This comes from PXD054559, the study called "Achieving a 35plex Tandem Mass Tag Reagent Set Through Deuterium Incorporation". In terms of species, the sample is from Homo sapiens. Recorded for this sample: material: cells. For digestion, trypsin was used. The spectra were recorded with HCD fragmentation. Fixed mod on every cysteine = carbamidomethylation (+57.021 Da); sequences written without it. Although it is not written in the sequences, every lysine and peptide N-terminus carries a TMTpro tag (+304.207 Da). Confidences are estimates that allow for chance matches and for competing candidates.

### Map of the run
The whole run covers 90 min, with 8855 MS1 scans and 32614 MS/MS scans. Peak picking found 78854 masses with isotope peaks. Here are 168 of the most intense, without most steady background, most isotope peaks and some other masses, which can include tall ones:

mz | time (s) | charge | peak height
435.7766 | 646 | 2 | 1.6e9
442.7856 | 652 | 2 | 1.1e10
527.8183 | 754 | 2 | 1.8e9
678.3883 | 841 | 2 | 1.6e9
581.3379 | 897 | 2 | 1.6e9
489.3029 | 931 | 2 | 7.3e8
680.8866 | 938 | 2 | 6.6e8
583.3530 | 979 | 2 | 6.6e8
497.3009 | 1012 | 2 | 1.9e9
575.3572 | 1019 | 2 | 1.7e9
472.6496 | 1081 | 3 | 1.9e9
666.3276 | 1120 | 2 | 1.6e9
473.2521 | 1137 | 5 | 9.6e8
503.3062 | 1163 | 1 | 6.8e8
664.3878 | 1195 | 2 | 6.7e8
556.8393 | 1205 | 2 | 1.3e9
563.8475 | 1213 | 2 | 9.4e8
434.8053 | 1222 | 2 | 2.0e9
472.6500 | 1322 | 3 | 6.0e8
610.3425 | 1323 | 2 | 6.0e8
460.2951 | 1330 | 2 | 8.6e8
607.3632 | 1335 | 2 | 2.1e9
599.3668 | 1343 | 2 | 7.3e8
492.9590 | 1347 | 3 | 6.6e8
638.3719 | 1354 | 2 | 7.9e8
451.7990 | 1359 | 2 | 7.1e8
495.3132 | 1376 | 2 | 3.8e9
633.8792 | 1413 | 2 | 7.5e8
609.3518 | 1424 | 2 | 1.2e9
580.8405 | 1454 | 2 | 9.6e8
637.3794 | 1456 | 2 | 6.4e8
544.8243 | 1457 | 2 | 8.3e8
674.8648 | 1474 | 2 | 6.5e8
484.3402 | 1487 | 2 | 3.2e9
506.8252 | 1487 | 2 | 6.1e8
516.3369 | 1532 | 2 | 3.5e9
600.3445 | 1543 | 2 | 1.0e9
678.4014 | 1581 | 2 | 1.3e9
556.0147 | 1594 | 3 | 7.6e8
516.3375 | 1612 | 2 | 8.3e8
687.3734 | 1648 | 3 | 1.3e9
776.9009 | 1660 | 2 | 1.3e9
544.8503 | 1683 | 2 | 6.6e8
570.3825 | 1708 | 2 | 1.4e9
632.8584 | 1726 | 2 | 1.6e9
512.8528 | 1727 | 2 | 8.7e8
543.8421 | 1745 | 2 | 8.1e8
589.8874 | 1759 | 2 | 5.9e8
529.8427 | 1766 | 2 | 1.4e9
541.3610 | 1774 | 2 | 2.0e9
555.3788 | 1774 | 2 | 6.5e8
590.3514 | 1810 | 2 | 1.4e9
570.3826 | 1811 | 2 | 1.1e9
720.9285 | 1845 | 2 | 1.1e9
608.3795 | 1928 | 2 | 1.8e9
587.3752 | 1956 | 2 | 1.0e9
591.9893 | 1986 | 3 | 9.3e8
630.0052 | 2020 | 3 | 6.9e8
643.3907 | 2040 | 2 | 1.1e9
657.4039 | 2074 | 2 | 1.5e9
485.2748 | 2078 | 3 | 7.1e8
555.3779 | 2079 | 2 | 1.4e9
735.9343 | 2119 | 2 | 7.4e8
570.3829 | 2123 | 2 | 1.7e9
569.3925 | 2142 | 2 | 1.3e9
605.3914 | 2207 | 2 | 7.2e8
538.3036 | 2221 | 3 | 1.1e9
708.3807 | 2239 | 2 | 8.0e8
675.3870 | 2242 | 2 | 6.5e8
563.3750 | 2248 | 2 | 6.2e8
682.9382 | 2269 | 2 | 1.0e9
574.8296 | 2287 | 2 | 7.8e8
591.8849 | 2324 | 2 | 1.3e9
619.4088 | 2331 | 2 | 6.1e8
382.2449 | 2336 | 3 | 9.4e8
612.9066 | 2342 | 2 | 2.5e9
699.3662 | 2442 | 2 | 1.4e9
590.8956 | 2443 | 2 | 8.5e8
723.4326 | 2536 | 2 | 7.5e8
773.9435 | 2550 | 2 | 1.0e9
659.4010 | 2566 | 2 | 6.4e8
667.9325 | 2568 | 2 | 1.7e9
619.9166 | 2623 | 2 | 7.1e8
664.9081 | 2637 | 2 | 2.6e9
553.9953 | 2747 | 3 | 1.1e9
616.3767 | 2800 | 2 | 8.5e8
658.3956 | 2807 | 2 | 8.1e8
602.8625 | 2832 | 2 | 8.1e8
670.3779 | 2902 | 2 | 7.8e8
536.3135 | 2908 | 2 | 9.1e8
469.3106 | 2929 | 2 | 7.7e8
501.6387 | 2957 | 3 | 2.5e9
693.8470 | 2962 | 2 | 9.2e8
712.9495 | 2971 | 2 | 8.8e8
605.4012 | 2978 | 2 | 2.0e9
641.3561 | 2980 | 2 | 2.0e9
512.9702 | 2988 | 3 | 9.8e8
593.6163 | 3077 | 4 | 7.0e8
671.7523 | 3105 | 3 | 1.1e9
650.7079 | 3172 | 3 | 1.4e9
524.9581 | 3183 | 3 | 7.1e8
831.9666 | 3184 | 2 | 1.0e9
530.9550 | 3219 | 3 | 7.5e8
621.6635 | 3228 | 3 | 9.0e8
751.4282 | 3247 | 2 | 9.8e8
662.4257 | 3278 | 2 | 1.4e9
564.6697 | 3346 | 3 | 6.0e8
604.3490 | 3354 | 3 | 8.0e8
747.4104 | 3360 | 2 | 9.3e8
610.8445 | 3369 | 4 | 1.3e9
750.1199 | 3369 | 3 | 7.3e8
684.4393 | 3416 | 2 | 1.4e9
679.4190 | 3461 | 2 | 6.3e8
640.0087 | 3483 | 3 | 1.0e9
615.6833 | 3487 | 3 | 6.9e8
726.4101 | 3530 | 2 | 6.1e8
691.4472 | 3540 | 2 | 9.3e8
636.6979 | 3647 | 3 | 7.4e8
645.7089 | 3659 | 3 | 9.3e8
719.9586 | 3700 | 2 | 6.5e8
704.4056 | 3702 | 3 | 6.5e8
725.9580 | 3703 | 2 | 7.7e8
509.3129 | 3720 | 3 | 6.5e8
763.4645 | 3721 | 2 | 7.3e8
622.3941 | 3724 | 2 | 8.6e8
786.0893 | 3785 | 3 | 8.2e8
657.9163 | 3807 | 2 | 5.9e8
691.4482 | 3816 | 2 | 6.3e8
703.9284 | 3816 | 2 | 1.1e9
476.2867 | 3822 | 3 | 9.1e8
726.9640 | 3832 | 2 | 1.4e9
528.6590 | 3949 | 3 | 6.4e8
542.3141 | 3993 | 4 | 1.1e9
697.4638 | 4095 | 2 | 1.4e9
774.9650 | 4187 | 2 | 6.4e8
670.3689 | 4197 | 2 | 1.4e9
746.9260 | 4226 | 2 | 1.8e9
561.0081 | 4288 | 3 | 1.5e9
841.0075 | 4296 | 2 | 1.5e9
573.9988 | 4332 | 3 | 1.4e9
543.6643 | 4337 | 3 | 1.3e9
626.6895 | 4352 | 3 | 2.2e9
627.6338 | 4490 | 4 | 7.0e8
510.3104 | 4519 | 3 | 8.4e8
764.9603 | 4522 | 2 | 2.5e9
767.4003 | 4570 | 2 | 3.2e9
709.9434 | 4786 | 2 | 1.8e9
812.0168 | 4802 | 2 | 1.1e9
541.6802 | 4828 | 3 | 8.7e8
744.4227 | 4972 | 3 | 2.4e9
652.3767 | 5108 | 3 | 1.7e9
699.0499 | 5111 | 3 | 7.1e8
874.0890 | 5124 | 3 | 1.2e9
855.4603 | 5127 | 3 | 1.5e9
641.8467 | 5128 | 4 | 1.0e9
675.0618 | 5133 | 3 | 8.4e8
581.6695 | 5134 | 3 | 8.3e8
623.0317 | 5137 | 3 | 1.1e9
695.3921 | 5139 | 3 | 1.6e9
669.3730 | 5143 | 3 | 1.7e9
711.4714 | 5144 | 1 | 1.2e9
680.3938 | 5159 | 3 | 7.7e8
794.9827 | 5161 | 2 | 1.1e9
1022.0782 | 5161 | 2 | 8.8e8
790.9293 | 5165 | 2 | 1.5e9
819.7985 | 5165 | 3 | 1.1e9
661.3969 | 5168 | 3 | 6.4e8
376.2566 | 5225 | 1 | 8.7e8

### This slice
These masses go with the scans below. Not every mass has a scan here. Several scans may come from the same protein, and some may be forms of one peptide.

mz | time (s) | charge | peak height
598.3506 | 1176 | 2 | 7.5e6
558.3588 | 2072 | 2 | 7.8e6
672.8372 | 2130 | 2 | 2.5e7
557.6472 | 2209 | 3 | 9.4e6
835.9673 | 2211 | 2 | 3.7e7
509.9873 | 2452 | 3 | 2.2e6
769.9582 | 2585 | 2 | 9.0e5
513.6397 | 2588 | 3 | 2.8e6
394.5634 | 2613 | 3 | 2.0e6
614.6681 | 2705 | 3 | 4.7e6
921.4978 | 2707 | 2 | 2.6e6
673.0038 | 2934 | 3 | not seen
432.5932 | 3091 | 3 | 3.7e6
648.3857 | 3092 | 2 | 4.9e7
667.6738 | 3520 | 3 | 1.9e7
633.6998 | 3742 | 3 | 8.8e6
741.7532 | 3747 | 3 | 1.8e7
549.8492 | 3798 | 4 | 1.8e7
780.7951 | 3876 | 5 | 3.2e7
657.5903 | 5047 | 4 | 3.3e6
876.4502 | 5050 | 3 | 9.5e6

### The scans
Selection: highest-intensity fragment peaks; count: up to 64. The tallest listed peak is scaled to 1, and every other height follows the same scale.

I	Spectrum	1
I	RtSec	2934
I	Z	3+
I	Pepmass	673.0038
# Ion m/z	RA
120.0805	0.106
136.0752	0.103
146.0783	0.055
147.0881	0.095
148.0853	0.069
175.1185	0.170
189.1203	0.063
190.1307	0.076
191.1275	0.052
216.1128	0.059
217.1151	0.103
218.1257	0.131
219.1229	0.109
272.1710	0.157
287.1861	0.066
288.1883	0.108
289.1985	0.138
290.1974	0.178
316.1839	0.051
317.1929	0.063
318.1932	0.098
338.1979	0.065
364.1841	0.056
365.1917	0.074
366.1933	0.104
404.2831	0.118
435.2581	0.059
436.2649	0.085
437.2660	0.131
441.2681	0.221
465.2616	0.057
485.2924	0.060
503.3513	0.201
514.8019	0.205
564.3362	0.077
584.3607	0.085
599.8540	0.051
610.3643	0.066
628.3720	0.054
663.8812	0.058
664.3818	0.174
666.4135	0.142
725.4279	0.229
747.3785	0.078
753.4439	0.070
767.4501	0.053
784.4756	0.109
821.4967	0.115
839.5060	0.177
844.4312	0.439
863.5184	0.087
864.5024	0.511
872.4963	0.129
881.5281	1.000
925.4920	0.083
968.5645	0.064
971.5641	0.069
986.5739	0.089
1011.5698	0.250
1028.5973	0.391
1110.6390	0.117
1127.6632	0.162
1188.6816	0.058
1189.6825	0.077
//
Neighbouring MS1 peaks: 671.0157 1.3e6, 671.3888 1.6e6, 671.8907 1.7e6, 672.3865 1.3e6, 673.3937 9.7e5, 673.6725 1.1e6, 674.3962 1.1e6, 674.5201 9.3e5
Possible identities: {"VVYSGDTM(ox)PCEALVR": "very high"}
Marked peaks: immonium Y (136.0752); y1 (175.1185); y6-18^2 (365.1917); b1 (404.2831); b2 (503.3513); b3 (666.4135); y6 (747.3785); b4 (753.4439); y7 (844.4312); b6 (925.4920)

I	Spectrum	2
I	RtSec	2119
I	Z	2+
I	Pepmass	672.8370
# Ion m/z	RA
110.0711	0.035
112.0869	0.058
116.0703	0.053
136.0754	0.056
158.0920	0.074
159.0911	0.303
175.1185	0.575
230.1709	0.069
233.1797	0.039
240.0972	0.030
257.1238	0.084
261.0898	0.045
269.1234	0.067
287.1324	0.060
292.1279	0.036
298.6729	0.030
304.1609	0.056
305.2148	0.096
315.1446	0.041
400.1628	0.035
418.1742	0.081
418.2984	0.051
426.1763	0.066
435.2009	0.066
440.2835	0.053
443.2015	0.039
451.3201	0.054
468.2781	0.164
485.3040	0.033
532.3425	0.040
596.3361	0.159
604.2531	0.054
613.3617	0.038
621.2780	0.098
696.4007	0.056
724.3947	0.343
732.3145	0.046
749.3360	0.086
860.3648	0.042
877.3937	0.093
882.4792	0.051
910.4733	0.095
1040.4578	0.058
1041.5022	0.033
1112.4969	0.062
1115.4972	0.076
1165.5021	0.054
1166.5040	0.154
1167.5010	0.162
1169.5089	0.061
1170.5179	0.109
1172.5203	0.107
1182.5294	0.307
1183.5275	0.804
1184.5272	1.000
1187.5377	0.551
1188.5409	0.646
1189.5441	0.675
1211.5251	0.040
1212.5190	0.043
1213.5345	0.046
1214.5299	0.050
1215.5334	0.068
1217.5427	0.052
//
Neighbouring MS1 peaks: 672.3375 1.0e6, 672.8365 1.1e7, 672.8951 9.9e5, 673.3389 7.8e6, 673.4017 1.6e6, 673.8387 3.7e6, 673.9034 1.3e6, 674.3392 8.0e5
Possible identities: {"YQQWMER": "very high"}
Marked peaks: immonium R-17 (112.0869); immonium Y (136.0754); y1-17 (158.0920); immonium W (159.0911); y1 (175.1185); y2-17 (287.1324); y2 (304.1609); whole tag (305.2148); y3-17 (418.1742); y3 (435.2009); a1 (440.2835); internal-QQW (443.2015); b1 (468.2781); b2 (596.3361); y4-17 (604.2531); y4 (621.2780); a3 (696.4007); b3 (724.3947); y5-17 (732.3145); y5 (749.3360); y6-17 (860.3648); y6 (877.3937); a4 (882.4792); b4 (910.4733); b5 (1041.5022)

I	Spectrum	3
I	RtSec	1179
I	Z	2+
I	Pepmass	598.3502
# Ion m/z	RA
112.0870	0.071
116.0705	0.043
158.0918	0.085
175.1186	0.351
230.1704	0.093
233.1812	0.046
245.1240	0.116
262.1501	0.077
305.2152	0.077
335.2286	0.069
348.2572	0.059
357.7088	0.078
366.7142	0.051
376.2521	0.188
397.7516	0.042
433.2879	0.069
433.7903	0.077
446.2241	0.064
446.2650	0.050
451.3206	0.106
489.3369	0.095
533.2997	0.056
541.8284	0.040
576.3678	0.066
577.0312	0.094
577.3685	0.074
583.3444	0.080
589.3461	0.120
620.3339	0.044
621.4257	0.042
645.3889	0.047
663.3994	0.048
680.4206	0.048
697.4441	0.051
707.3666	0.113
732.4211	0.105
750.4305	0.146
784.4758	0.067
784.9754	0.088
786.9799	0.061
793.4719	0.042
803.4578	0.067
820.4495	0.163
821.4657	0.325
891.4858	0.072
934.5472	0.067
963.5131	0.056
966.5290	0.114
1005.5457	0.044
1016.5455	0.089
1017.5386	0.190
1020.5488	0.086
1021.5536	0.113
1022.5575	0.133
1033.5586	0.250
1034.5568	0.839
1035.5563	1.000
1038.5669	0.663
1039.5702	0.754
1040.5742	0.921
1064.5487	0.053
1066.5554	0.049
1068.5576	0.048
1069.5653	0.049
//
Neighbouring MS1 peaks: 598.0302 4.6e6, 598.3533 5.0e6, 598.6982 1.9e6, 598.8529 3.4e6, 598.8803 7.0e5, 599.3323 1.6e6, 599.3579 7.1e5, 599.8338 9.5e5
Possible identities: {"AISSSAISR": "very high"}
Marked peaks: immonium R-17 (112.0870); y1-17 (158.0918); y1 (175.1186); y2-17 (245.1240); y2 (262.1501); whole tag (305.2152); a1 (348.2572); b1 (376.2521); y4 (446.2650); b2 (489.3369); y5 (533.2997); b3 (576.3678); p-18^2 (589.3461); y6 (620.3339); b4-18 (645.3889); b4 (663.3994); y7 (707.3666); b5-18 (732.4211); b5 (750.4305); a6 (793.4719); b6-18 (803.4578); y8 (820.4495); b6 (821.4657); b7 (934.5472)

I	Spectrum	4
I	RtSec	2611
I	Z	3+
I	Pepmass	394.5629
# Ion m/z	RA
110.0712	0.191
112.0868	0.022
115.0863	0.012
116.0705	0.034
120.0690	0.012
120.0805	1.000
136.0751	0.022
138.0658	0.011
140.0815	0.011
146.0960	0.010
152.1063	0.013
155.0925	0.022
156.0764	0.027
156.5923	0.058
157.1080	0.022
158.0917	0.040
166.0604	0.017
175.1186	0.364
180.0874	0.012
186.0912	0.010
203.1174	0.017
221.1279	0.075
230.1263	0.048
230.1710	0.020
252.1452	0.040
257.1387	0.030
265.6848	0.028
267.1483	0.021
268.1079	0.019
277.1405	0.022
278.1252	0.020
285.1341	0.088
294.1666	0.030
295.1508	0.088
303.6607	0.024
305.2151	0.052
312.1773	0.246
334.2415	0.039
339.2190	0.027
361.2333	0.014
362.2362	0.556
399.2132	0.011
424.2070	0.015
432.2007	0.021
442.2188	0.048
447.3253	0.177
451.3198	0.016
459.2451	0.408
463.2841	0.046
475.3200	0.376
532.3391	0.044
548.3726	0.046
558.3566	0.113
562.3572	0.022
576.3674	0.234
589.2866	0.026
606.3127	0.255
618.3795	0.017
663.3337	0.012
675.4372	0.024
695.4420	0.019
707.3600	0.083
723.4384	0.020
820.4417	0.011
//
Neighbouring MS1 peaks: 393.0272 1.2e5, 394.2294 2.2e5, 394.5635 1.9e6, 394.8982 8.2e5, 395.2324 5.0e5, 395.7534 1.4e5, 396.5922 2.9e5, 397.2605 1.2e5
Possible identities: {"GLTFFHR": "very high"}
Marked peaks: immonium H (110.0712); immonium R-17 (112.0868); immonium F (120.0805); y2^2 (156.5923); y1-18 (157.1080); y1-17 (158.0917); y1 (175.1186); y3^2 (230.1263); internal-FH-28 (257.1387); internal-FH (285.1341); y2-18 (294.1666); y2-17 (295.1508); y4^2 (303.6607); whole tag (305.2151); y2 (312.1773); a1 (334.2415); b1 (362.2362); internal-FFH (432.2007); y3-17 (442.2188); a2 (447.3253); y3 (459.2451); b2 (475.3200); a3 (548.3726); b3-18 (558.3566); b3 (576.3674); y4-17 (589.2866); y4 (606.3127); a4 (695.4420); y5 (707.3600); b4 (723.4384); y6 (820.4417)

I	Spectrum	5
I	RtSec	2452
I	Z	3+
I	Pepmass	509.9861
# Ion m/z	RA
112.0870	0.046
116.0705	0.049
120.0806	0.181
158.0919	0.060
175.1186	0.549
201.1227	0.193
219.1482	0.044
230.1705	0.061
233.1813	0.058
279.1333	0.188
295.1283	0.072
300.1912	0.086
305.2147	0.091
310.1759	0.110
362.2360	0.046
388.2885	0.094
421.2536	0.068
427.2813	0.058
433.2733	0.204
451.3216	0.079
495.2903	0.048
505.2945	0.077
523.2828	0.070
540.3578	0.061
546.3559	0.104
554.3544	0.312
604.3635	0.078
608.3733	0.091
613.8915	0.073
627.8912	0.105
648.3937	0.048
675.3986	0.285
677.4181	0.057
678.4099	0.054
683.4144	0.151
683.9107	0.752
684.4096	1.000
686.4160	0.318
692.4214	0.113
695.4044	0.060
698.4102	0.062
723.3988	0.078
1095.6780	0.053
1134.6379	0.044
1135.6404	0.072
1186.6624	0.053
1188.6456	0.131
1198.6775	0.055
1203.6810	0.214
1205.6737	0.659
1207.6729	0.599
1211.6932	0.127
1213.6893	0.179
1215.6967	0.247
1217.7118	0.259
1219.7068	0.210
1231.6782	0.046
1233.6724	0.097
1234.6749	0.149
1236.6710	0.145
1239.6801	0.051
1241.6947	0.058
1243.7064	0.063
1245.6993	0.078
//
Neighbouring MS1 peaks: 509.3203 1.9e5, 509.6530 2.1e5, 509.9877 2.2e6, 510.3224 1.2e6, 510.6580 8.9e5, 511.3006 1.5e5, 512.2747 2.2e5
Possible identities: {"QLEKFVR": "very high"}
Marked peaks: immonium R-17 (112.0870); immonium F (120.0806); y1-17 (158.0919); y1 (175.1186); whole tag (305.2147); y3 (421.2536); y4^2 (427.2813); b1 (433.2733); b2 (546.3559); b4^2 (554.3544); b5^2 (627.8912); b3 (675.3986); b6^2 (677.4181); y6 (1095.6780)

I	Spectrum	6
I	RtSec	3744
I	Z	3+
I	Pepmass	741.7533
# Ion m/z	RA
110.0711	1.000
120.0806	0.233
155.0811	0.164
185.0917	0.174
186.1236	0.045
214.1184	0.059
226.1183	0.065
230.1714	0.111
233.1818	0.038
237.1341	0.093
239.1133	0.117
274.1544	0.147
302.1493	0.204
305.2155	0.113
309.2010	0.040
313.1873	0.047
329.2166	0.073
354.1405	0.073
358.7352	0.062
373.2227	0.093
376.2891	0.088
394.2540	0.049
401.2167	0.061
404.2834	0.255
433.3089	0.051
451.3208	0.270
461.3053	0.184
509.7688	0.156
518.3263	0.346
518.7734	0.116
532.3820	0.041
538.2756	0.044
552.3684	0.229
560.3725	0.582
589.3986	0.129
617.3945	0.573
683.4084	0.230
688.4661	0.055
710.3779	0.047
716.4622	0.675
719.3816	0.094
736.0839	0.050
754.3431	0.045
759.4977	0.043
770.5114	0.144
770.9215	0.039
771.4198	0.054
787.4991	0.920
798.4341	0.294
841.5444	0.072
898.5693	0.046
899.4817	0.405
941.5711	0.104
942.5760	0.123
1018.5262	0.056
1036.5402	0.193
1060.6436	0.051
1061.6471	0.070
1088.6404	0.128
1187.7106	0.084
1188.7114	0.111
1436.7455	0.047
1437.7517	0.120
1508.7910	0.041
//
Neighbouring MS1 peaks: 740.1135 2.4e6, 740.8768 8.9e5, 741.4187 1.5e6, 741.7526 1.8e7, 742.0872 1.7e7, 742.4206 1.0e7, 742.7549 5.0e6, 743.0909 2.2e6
Possible identities: {"VNVVAPGFVHTDMTK": "very high"}
Marked peaks: immonium H (110.0711); immonium F (120.0806); internal-PG (155.0811); internal-NV-28 (186.1236); internal-NV (214.1184); internal-APG (226.1183); internal-VH (237.1341); internal-HT (239.1133); internal-PGF (302.1493); whole tag (305.2155); internal-NVV (313.1873); internal-HTD (354.1405); a1 (376.2891); internal-PGFV (401.2167); b1 (404.2834); y1-18 (433.3089); y1 (451.3208); y6-18^2 (509.7688); b2 (518.3263); y6^2 (518.7734); internal-PGFVH (538.2756); y2 (552.3684); a3 (589.3986); b3 (617.3945); y3 (683.4084); a4 (688.4661); b4 (716.4622); p-17^3 (736.0839); b12^2 (770.9215); b12^2 13C (771.4198); b5 (787.4991); y4 (798.4341); y5 (899.4817); b7 (941.5711); b7 13C (942.5760); y6-18 (1018.5262); y6 (1036.5402); a8 (1060.6436); b8 (1088.6404); b9 (1187.7106); b9 13C (1188.7114); y10 (1436.7455)

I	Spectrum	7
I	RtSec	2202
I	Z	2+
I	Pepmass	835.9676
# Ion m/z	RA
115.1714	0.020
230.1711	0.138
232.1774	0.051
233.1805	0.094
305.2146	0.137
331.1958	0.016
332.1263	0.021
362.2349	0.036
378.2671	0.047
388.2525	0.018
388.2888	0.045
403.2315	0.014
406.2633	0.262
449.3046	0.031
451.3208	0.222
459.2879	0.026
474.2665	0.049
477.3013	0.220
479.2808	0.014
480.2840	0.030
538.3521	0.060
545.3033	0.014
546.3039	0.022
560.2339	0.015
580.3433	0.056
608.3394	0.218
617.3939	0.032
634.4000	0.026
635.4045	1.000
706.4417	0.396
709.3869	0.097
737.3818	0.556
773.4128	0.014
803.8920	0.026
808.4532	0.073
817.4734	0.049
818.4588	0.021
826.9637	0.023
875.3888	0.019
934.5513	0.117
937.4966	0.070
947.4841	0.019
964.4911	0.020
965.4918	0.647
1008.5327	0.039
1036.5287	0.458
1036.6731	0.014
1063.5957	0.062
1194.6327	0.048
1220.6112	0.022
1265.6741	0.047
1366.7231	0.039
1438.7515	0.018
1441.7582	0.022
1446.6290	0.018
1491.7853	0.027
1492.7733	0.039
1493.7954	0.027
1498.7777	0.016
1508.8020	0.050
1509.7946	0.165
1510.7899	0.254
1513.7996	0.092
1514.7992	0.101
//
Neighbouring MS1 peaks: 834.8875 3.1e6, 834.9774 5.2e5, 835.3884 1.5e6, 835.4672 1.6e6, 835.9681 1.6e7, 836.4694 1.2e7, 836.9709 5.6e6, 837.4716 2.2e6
Possible identities: {"TAMEVEAPSK": "very high"}
Marked peaks: whole tag (305.2146); internal-AME (332.1263); a1 (378.2671); b1 (406.2633); a2 (449.3046); y1 (451.3208); b2-18 (459.2879); b2 (477.3013); y2 (538.3521); a3 (580.3433); b3 (608.3394); y3-18 (617.3939); y3 (635.4045); y4 (706.4417); a4 (709.3869); b4 (737.3818); y5-18 (817.4734); y5-17 (818.4588); p-18^2 (826.9637); y6 (934.5513); a6 (937.4966); b6-18 (947.4841); b6 (965.4918); a7 (1008.5327); b7 (1036.5287); y7 (1063.5957); y8 (1194.6327); b9 (1220.6112); y9 (1265.6741)

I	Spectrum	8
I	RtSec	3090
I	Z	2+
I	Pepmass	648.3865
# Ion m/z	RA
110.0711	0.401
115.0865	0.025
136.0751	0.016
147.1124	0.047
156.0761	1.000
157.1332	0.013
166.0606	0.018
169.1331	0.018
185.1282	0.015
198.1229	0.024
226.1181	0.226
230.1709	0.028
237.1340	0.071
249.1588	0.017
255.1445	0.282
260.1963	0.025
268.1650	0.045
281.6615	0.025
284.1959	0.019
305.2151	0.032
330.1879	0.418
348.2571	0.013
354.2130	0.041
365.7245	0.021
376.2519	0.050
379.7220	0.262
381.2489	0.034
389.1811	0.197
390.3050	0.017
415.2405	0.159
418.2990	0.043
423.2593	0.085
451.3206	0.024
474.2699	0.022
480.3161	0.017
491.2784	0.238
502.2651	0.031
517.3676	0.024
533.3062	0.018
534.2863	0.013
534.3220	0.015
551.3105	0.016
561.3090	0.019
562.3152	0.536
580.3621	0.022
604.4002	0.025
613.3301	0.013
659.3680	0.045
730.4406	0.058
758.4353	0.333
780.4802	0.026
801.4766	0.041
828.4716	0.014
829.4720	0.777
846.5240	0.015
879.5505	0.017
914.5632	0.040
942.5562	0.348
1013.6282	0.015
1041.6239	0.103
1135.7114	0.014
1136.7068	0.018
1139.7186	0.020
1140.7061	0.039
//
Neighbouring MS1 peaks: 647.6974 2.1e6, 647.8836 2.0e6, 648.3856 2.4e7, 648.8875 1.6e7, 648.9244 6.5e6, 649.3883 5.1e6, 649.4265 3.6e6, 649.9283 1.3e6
Possible identities: {"ADAPVALVVH": "very high"}
Marked peaks: immonium H (110.0711); y1 (156.0761); internal-AL-28 (157.1332); internal-AL (185.1282); y2-18 (237.1340); y2 (255.1445); internal-APV (268.1650); internal-VAL (284.1959); whole tag (305.2151); a1 (348.2571); y3 (354.2130); b1 (376.2519); internal-PVAL (381.2489); internal-PVALV (480.3161); b2 (491.2784); a3 (534.3220); b3 (562.3152); b4 (659.3680); a5 (730.4406); b5 (758.4353); a6 (801.4766); b6 (829.4720); a7 (914.5632); b7 (942.5562); a8 (1013.6282); b8 (1041.6239)

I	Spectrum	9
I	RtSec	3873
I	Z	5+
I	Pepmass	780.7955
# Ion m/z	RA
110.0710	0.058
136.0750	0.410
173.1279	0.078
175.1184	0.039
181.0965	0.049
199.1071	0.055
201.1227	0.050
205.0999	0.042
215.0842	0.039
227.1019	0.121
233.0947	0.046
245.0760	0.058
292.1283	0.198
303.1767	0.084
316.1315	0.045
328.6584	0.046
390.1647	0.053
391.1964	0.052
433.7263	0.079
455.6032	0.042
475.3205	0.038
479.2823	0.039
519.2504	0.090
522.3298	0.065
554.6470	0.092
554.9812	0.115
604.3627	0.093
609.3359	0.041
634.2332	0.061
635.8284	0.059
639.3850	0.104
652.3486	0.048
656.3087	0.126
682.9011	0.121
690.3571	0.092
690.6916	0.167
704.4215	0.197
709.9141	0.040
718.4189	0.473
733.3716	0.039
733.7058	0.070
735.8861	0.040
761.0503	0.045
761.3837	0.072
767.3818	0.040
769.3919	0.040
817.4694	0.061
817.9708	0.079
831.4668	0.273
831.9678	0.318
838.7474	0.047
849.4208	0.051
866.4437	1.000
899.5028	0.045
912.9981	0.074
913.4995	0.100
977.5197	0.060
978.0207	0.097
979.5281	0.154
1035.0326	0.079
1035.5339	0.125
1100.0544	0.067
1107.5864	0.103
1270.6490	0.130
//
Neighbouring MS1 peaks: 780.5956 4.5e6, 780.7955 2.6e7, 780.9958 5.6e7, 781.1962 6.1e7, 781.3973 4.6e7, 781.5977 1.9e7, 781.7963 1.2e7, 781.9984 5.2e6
Possible identities: {"GIELAVRPHSAPEYEDETMTVYQIPIHSEQR": "very high"}
Marked peaks: immonium H (110.0710); immonium Y (136.0750); internal-TV-28 (173.1279); y1 (175.1184); internal-PE-28 (199.1071); internal-TV (201.1227); internal-TM-28 (205.0999); internal-TM-18 (215.0842); internal-PE (227.1019); internal-TM (233.0947); internal-ED (245.0760); internal-YQ (292.1283); y2 (303.1767); y5^2 (328.6584); internal-PEY (390.1647); internal-VYQ (391.1964); y7^2 (433.7263); b10^3 (455.6032); b2 (475.3205); b11^3 (479.2823); y4 (519.2504); b7^2 (522.3298); b13^3 (554.6470); b13^3 13C (554.9812); b3 (604.3627); internal-PEYED (634.2332); y10^2 (635.8284); b9^2 (639.3850); y5 (656.3087); b10^2 (682.9011); b16^3 (690.3571); b16^3 13C (690.6916); b11^2 (718.4189); b17^3 (733.3716); b17^3 13C (733.7058); y12^2 (735.8861); y6 (769.3919); b13^2 (831.4668); b13^2 13C (831.9678); y7-17 (849.4208); y7 (866.4437); b14^2 (912.9981); b14^2 13C (913.4995); b15^2 (977.5197); b15^2 13C (978.0207); y8 (979.5281); b16^2 (1035.0326); b16^2 13C (1035.5339); y9 (1107.5864); y10 (1270.6490)

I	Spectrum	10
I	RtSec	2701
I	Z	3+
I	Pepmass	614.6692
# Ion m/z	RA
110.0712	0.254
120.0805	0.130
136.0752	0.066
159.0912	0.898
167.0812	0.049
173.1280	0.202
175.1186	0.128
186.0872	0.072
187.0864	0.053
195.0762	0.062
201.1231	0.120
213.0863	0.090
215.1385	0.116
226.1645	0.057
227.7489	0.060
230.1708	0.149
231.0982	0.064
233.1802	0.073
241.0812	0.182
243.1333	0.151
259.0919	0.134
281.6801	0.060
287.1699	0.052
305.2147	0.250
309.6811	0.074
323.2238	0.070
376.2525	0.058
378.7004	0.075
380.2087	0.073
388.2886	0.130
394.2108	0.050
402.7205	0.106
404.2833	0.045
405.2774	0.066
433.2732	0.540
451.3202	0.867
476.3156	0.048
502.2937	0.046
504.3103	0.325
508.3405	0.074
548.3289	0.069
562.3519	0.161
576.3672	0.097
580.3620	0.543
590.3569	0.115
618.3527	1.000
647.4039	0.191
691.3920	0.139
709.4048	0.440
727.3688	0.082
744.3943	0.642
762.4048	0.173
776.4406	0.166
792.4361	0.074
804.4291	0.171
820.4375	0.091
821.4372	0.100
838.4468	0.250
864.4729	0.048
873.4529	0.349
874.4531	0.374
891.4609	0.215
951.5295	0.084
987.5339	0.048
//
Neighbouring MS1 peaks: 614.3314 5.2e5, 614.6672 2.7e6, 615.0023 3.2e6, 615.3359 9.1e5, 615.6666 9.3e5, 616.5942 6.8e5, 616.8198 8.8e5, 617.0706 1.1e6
Possible identities: {"QANWSLEEEK": "very high"}
Marked peaks: immonium W (159.0912); internal-SL-28 (173.1280); internal-AN (186.0872); internal-SL (201.1231); internal-LE-28 (215.1385); y1^2 (226.1645); internal-EE-28 (231.0982); internal-EE-18 (241.0812); internal-LE (243.1333); internal-EE (259.0919); y2-18^2 (281.6801); whole tag (305.2147); a1 (405.2774); b1 (433.2732); y1 (451.3202); a2 (476.3156); b2 (504.3103); y2-18 (562.3519); y2 (580.3620); a3 (590.3569); b3 (618.3527); y3-18 (691.3920); y3 (709.4048); a4 (776.4406); b4 (804.4291); y4-18 (820.4375); y4 (838.4468); b5-18 (873.4529); b5-18 13C (874.4531); b5 (891.4609); y5 (951.5295)

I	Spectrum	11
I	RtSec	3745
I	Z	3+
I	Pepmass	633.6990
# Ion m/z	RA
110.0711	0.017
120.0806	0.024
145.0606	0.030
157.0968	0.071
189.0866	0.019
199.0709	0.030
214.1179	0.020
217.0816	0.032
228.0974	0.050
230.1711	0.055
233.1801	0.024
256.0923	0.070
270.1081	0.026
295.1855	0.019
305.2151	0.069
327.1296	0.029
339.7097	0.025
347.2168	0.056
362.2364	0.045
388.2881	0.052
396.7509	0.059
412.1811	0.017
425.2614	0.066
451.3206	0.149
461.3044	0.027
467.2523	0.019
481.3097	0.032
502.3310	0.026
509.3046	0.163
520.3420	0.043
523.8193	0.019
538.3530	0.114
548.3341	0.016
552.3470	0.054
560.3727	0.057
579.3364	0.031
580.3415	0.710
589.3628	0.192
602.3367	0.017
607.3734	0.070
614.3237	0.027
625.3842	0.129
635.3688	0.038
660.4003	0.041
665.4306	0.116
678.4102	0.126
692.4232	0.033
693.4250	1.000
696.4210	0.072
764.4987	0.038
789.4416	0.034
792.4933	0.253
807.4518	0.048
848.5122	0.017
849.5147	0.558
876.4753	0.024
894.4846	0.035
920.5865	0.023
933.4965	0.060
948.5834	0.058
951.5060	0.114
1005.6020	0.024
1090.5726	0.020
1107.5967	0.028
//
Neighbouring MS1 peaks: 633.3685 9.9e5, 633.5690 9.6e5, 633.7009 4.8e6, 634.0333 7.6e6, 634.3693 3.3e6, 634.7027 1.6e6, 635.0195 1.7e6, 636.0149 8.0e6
Possible identities: {"GFALVGVGSE(-h2o)ASSK": "very low", "GFALVGVGSEASS(-h2o)K": "very low", "GFALVGVGSEAS(-h2o)SK": "very low"}
Localization is not certain.
Marked peaks, assuming the first: immonium F (120.0806); internal-GS (145.0606); internal-VG (157.0968); internal-SE(-h2o) (199.0709); internal-GVG (214.1179); internal-GSE(-h2o) (256.0923); internal-SE(-h2o)A (270.1081); whole tag (305.2151); internal-GSE(-h2o)A (327.1296); y4-18^2 (339.7097); b1 (362.2364); y1 (451.3206); y7-18^2 (467.2523); a2 (481.3097); b2 (509.3046); y2-18 (520.3420); y2 (538.3530); a3 (552.3470); b3 (580.3415); y3-18 (607.3734); y3 (625.3842); a4 (665.4306); y4-18 (678.4102); b4 (693.4250); y4 (696.4210); a5 (764.4987); y5-18 (789.4416); b5 (792.4933); y5 (807.4518); b6 (849.5147); y6-18 (876.4753); y6 (894.4846); a7 (920.5865); y7-18 (933.4965); b7 (948.5834); y7 (951.5060); b8 (1005.6020); y9-17 (1090.5726); y9 (1107.5967)

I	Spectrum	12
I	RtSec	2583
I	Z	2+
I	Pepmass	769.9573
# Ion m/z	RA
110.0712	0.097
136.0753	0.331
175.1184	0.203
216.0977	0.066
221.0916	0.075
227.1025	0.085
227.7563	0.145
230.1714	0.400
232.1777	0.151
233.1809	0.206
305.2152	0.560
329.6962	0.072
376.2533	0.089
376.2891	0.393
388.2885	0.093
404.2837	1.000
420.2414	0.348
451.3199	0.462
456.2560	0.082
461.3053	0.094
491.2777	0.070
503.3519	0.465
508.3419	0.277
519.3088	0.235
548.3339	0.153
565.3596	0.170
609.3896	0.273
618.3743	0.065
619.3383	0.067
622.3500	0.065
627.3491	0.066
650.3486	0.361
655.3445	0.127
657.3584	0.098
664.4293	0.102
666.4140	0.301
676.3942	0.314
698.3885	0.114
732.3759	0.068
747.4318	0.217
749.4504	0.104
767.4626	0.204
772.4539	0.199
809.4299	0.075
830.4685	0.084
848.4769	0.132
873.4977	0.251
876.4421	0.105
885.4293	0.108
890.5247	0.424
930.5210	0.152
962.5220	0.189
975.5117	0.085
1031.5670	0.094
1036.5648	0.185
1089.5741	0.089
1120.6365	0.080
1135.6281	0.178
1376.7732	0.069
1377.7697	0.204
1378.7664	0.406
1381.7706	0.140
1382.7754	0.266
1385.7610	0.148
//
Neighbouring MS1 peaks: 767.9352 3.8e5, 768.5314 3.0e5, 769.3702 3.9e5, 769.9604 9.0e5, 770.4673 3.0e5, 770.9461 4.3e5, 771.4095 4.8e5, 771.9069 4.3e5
Possible identities: {"VVYTYTGK": "very high"}
Marked peaks: immonium Y (136.0753); whole tag (305.2152); a1 (376.2891); b1 (404.2837); y1 (451.3199); b2 (503.3519); y2 (508.3419); y3 (609.3896); b3 (666.4140); b4-18 (749.4504); b4 (767.4626); y4 (772.4539); y5 (873.4977); b5 (930.5210); b6 (1031.5670); y6 (1036.5648); y7 (1135.6281)

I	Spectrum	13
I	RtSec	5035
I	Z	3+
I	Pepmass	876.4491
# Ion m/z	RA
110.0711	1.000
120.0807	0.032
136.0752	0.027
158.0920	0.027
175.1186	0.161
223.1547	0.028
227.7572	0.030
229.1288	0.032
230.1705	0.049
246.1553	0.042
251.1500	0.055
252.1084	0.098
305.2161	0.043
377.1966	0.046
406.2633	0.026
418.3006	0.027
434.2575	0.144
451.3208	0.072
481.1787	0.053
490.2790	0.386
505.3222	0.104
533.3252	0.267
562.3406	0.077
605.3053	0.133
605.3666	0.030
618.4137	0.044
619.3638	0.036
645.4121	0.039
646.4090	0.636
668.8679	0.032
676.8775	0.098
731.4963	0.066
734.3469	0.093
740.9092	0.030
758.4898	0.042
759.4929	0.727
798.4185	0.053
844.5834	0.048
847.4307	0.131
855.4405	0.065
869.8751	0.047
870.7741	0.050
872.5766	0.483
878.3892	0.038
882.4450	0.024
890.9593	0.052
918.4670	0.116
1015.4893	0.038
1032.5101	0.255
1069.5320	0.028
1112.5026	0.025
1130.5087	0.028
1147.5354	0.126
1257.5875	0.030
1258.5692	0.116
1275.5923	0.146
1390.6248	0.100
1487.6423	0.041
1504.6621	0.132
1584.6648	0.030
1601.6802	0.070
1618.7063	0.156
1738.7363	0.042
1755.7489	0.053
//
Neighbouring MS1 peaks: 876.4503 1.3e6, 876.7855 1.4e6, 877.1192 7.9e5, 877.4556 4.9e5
Possible identities: {"EVLLLHNNDQDNALEDLMAR": "very high"}
Marked peaks: immonium H (110.0711); y1-17 (158.0920); y1 (175.1186); internal-LH-28 (223.1547); y2-17 (229.1288); y2 (246.1553); internal-LH (251.1500); internal-HN (252.1084); whole tag (305.2161); y3 (377.1966); a1 (406.2633); b1 (434.2575); internal-HNND (481.1787); y4 (490.2790); b6^2 (505.3222); b2 (533.3252); b7^2 (562.3406); y5 (605.3053); a3 (618.4137); b8^2 (619.3638); b3 (646.4090); b9^2 (676.8775); a4 (731.4963); y6 (734.3469); b10^2 (740.9092); b4 (759.4929); b11^2 (798.4185); a5 (844.5834); y7 (847.4307); b12^2 (855.4405); y15-17^2 (869.8751); p-17^3 (870.7741); b5 (872.5766); y15^2 (878.3892); b13-17^2 (882.4450); b13^2 (890.9593); y8 (918.4670); y9-17 (1015.4893); y9 (1032.5101); b16^2 (1069.5320); y10-17 (1130.5087); y10 (1147.5354); y11-18 (1257.5875); y11-17 (1258.5692); y11 (1275.5923); y12 (1390.6248); y13-17 (1487.6423); y13 (1504.6621); y14-17 (1601.6802); y14 (1618.7063); y15-17 (1738.7363); y15 (1755.7489)

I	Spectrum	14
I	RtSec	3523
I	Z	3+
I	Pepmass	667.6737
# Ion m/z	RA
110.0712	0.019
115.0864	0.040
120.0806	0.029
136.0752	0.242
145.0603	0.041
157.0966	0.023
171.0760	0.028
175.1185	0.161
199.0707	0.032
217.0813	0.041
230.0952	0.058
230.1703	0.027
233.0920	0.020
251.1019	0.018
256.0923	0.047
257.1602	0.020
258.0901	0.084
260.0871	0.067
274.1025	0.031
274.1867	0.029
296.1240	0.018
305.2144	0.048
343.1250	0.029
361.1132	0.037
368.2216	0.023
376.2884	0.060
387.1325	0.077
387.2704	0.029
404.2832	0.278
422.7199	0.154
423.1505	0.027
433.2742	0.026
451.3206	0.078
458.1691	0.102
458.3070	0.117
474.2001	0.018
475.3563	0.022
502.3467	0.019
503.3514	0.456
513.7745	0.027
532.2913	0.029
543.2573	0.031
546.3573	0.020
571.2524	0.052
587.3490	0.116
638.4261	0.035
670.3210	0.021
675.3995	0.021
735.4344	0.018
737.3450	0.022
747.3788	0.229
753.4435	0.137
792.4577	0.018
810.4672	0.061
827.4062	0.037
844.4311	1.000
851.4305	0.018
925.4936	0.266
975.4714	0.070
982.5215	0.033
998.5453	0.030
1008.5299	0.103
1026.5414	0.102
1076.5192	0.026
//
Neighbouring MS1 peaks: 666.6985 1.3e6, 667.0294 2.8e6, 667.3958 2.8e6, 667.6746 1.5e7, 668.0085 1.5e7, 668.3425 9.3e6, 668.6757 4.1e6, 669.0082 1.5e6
Against scan 1, the neutral mass is about 15.99 Da lighter. Recurring here: that scan's b1, b2, b4, b6, y1, y6 and y7.
Possible identities: {"VVYSGDTMPCEALVR": "very high"}
Marked peaks: immonium Y (136.0752); internal-SG (145.0603); y1 (175.1185); internal-DT-18 (199.0707); internal-DT (217.0813); internal-PC-28 (230.0952); internal-YS-18 (233.0920); internal-YS (251.1019); internal-GDT-18 (256.0923); y2-17 (257.1602); internal-PC (258.0901); internal-SGD (260.0871); internal-GDT (274.1025); y2 (274.1867); whole tag (305.2144); a1 (376.2884); internal-PCE (387.1325); y3 (387.2704); b1 (404.2832); y7^2 (422.7199); internal-YSGD (423.1505); internal-PCEA (458.1691); y4 (458.3070); internal-CEAL (474.2001); a2 (475.3563); b2 (503.3514); internal-PCEAL (571.2524); y5 (587.3490); internal-PCEALV (670.3210); b4-18 (735.4344); y6 (747.3788); b4 (753.4435); b5-18 (792.4577); b5 (810.4672); y7-17 (827.4062); y7 (844.4311); b6 (925.4936); y8 (975.4714); a7 (998.5453); b7-18 (1008.5299); b7 (1026.5414); y9 (1076.5192)

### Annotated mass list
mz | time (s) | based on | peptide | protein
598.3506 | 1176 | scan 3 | AISSSAISR | CPSF6
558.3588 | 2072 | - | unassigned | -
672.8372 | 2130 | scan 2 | YQQWMER | ELAC2
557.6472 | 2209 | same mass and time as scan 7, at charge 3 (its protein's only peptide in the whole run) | TAMEVEAPSK | C11orf98 (rests on one peptide)
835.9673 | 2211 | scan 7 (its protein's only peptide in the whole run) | TAMEVEAPSK | C11orf98 (rests on one peptide)
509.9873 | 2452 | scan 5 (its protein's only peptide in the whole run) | QLEKFVR | DHCR24 (rests on one peptide)
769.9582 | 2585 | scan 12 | VVYTYTGK | CPSF6
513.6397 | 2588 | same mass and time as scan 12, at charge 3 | VVYTYTGK | CPSF6
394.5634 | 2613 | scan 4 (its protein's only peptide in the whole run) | GLTFFHR | TTC13 (rests on one peptide)
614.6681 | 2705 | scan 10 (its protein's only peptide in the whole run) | QANWSLEEEK | ZFYVE19 (rests on one peptide)
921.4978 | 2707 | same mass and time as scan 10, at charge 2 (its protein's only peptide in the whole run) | QANWSLEEEK | ZFYVE19 (rests on one peptide)
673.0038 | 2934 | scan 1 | VVYSGDTM(ox)PCEALVR | ELAC2
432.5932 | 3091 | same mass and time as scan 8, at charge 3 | ADAPVALVVH | ELAC2
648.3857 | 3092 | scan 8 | ADAPVALVVH | ELAC2
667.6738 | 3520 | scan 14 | VVYSGDTMPCEALVR | ELAC2
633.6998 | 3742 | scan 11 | GFALVGVGSE(-h2o)ASSK (site uncertain) | CPSF6
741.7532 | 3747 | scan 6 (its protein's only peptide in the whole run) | VNVVAPGFVHTDMTK | CBR4 (rests on one peptide)
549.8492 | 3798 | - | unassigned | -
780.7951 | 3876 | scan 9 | GIELAVRPHSAPEYEDETMTVYQIPIHSEQR | ELAC2
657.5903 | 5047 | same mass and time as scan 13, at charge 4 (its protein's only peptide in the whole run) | EVLLLHNNDQDNALEDLMAR | UBAP1 (rests on one peptide)
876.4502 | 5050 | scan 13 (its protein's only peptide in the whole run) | EVLLLHNNDQDNALEDLMAR | UBAP1 (rests on one peptide)

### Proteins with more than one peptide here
- Scans 1, 2, 8, 9 and 14: 4 peptides of Zinc phosphodiesterase ELAC protein 2 (ELAC2, Q9BQ52). These scans cover residues 160-190, 333-342, 354-360 and 661-675 of its 826 residues.
- Scans 3, 11 and 12: 3 peptides of Cleavage and polyadenylation specificity factor subunit 6 (CPSF6, Q16630). These scans cover residues 72-79, 125-138 and 423-431 of its 551 residues.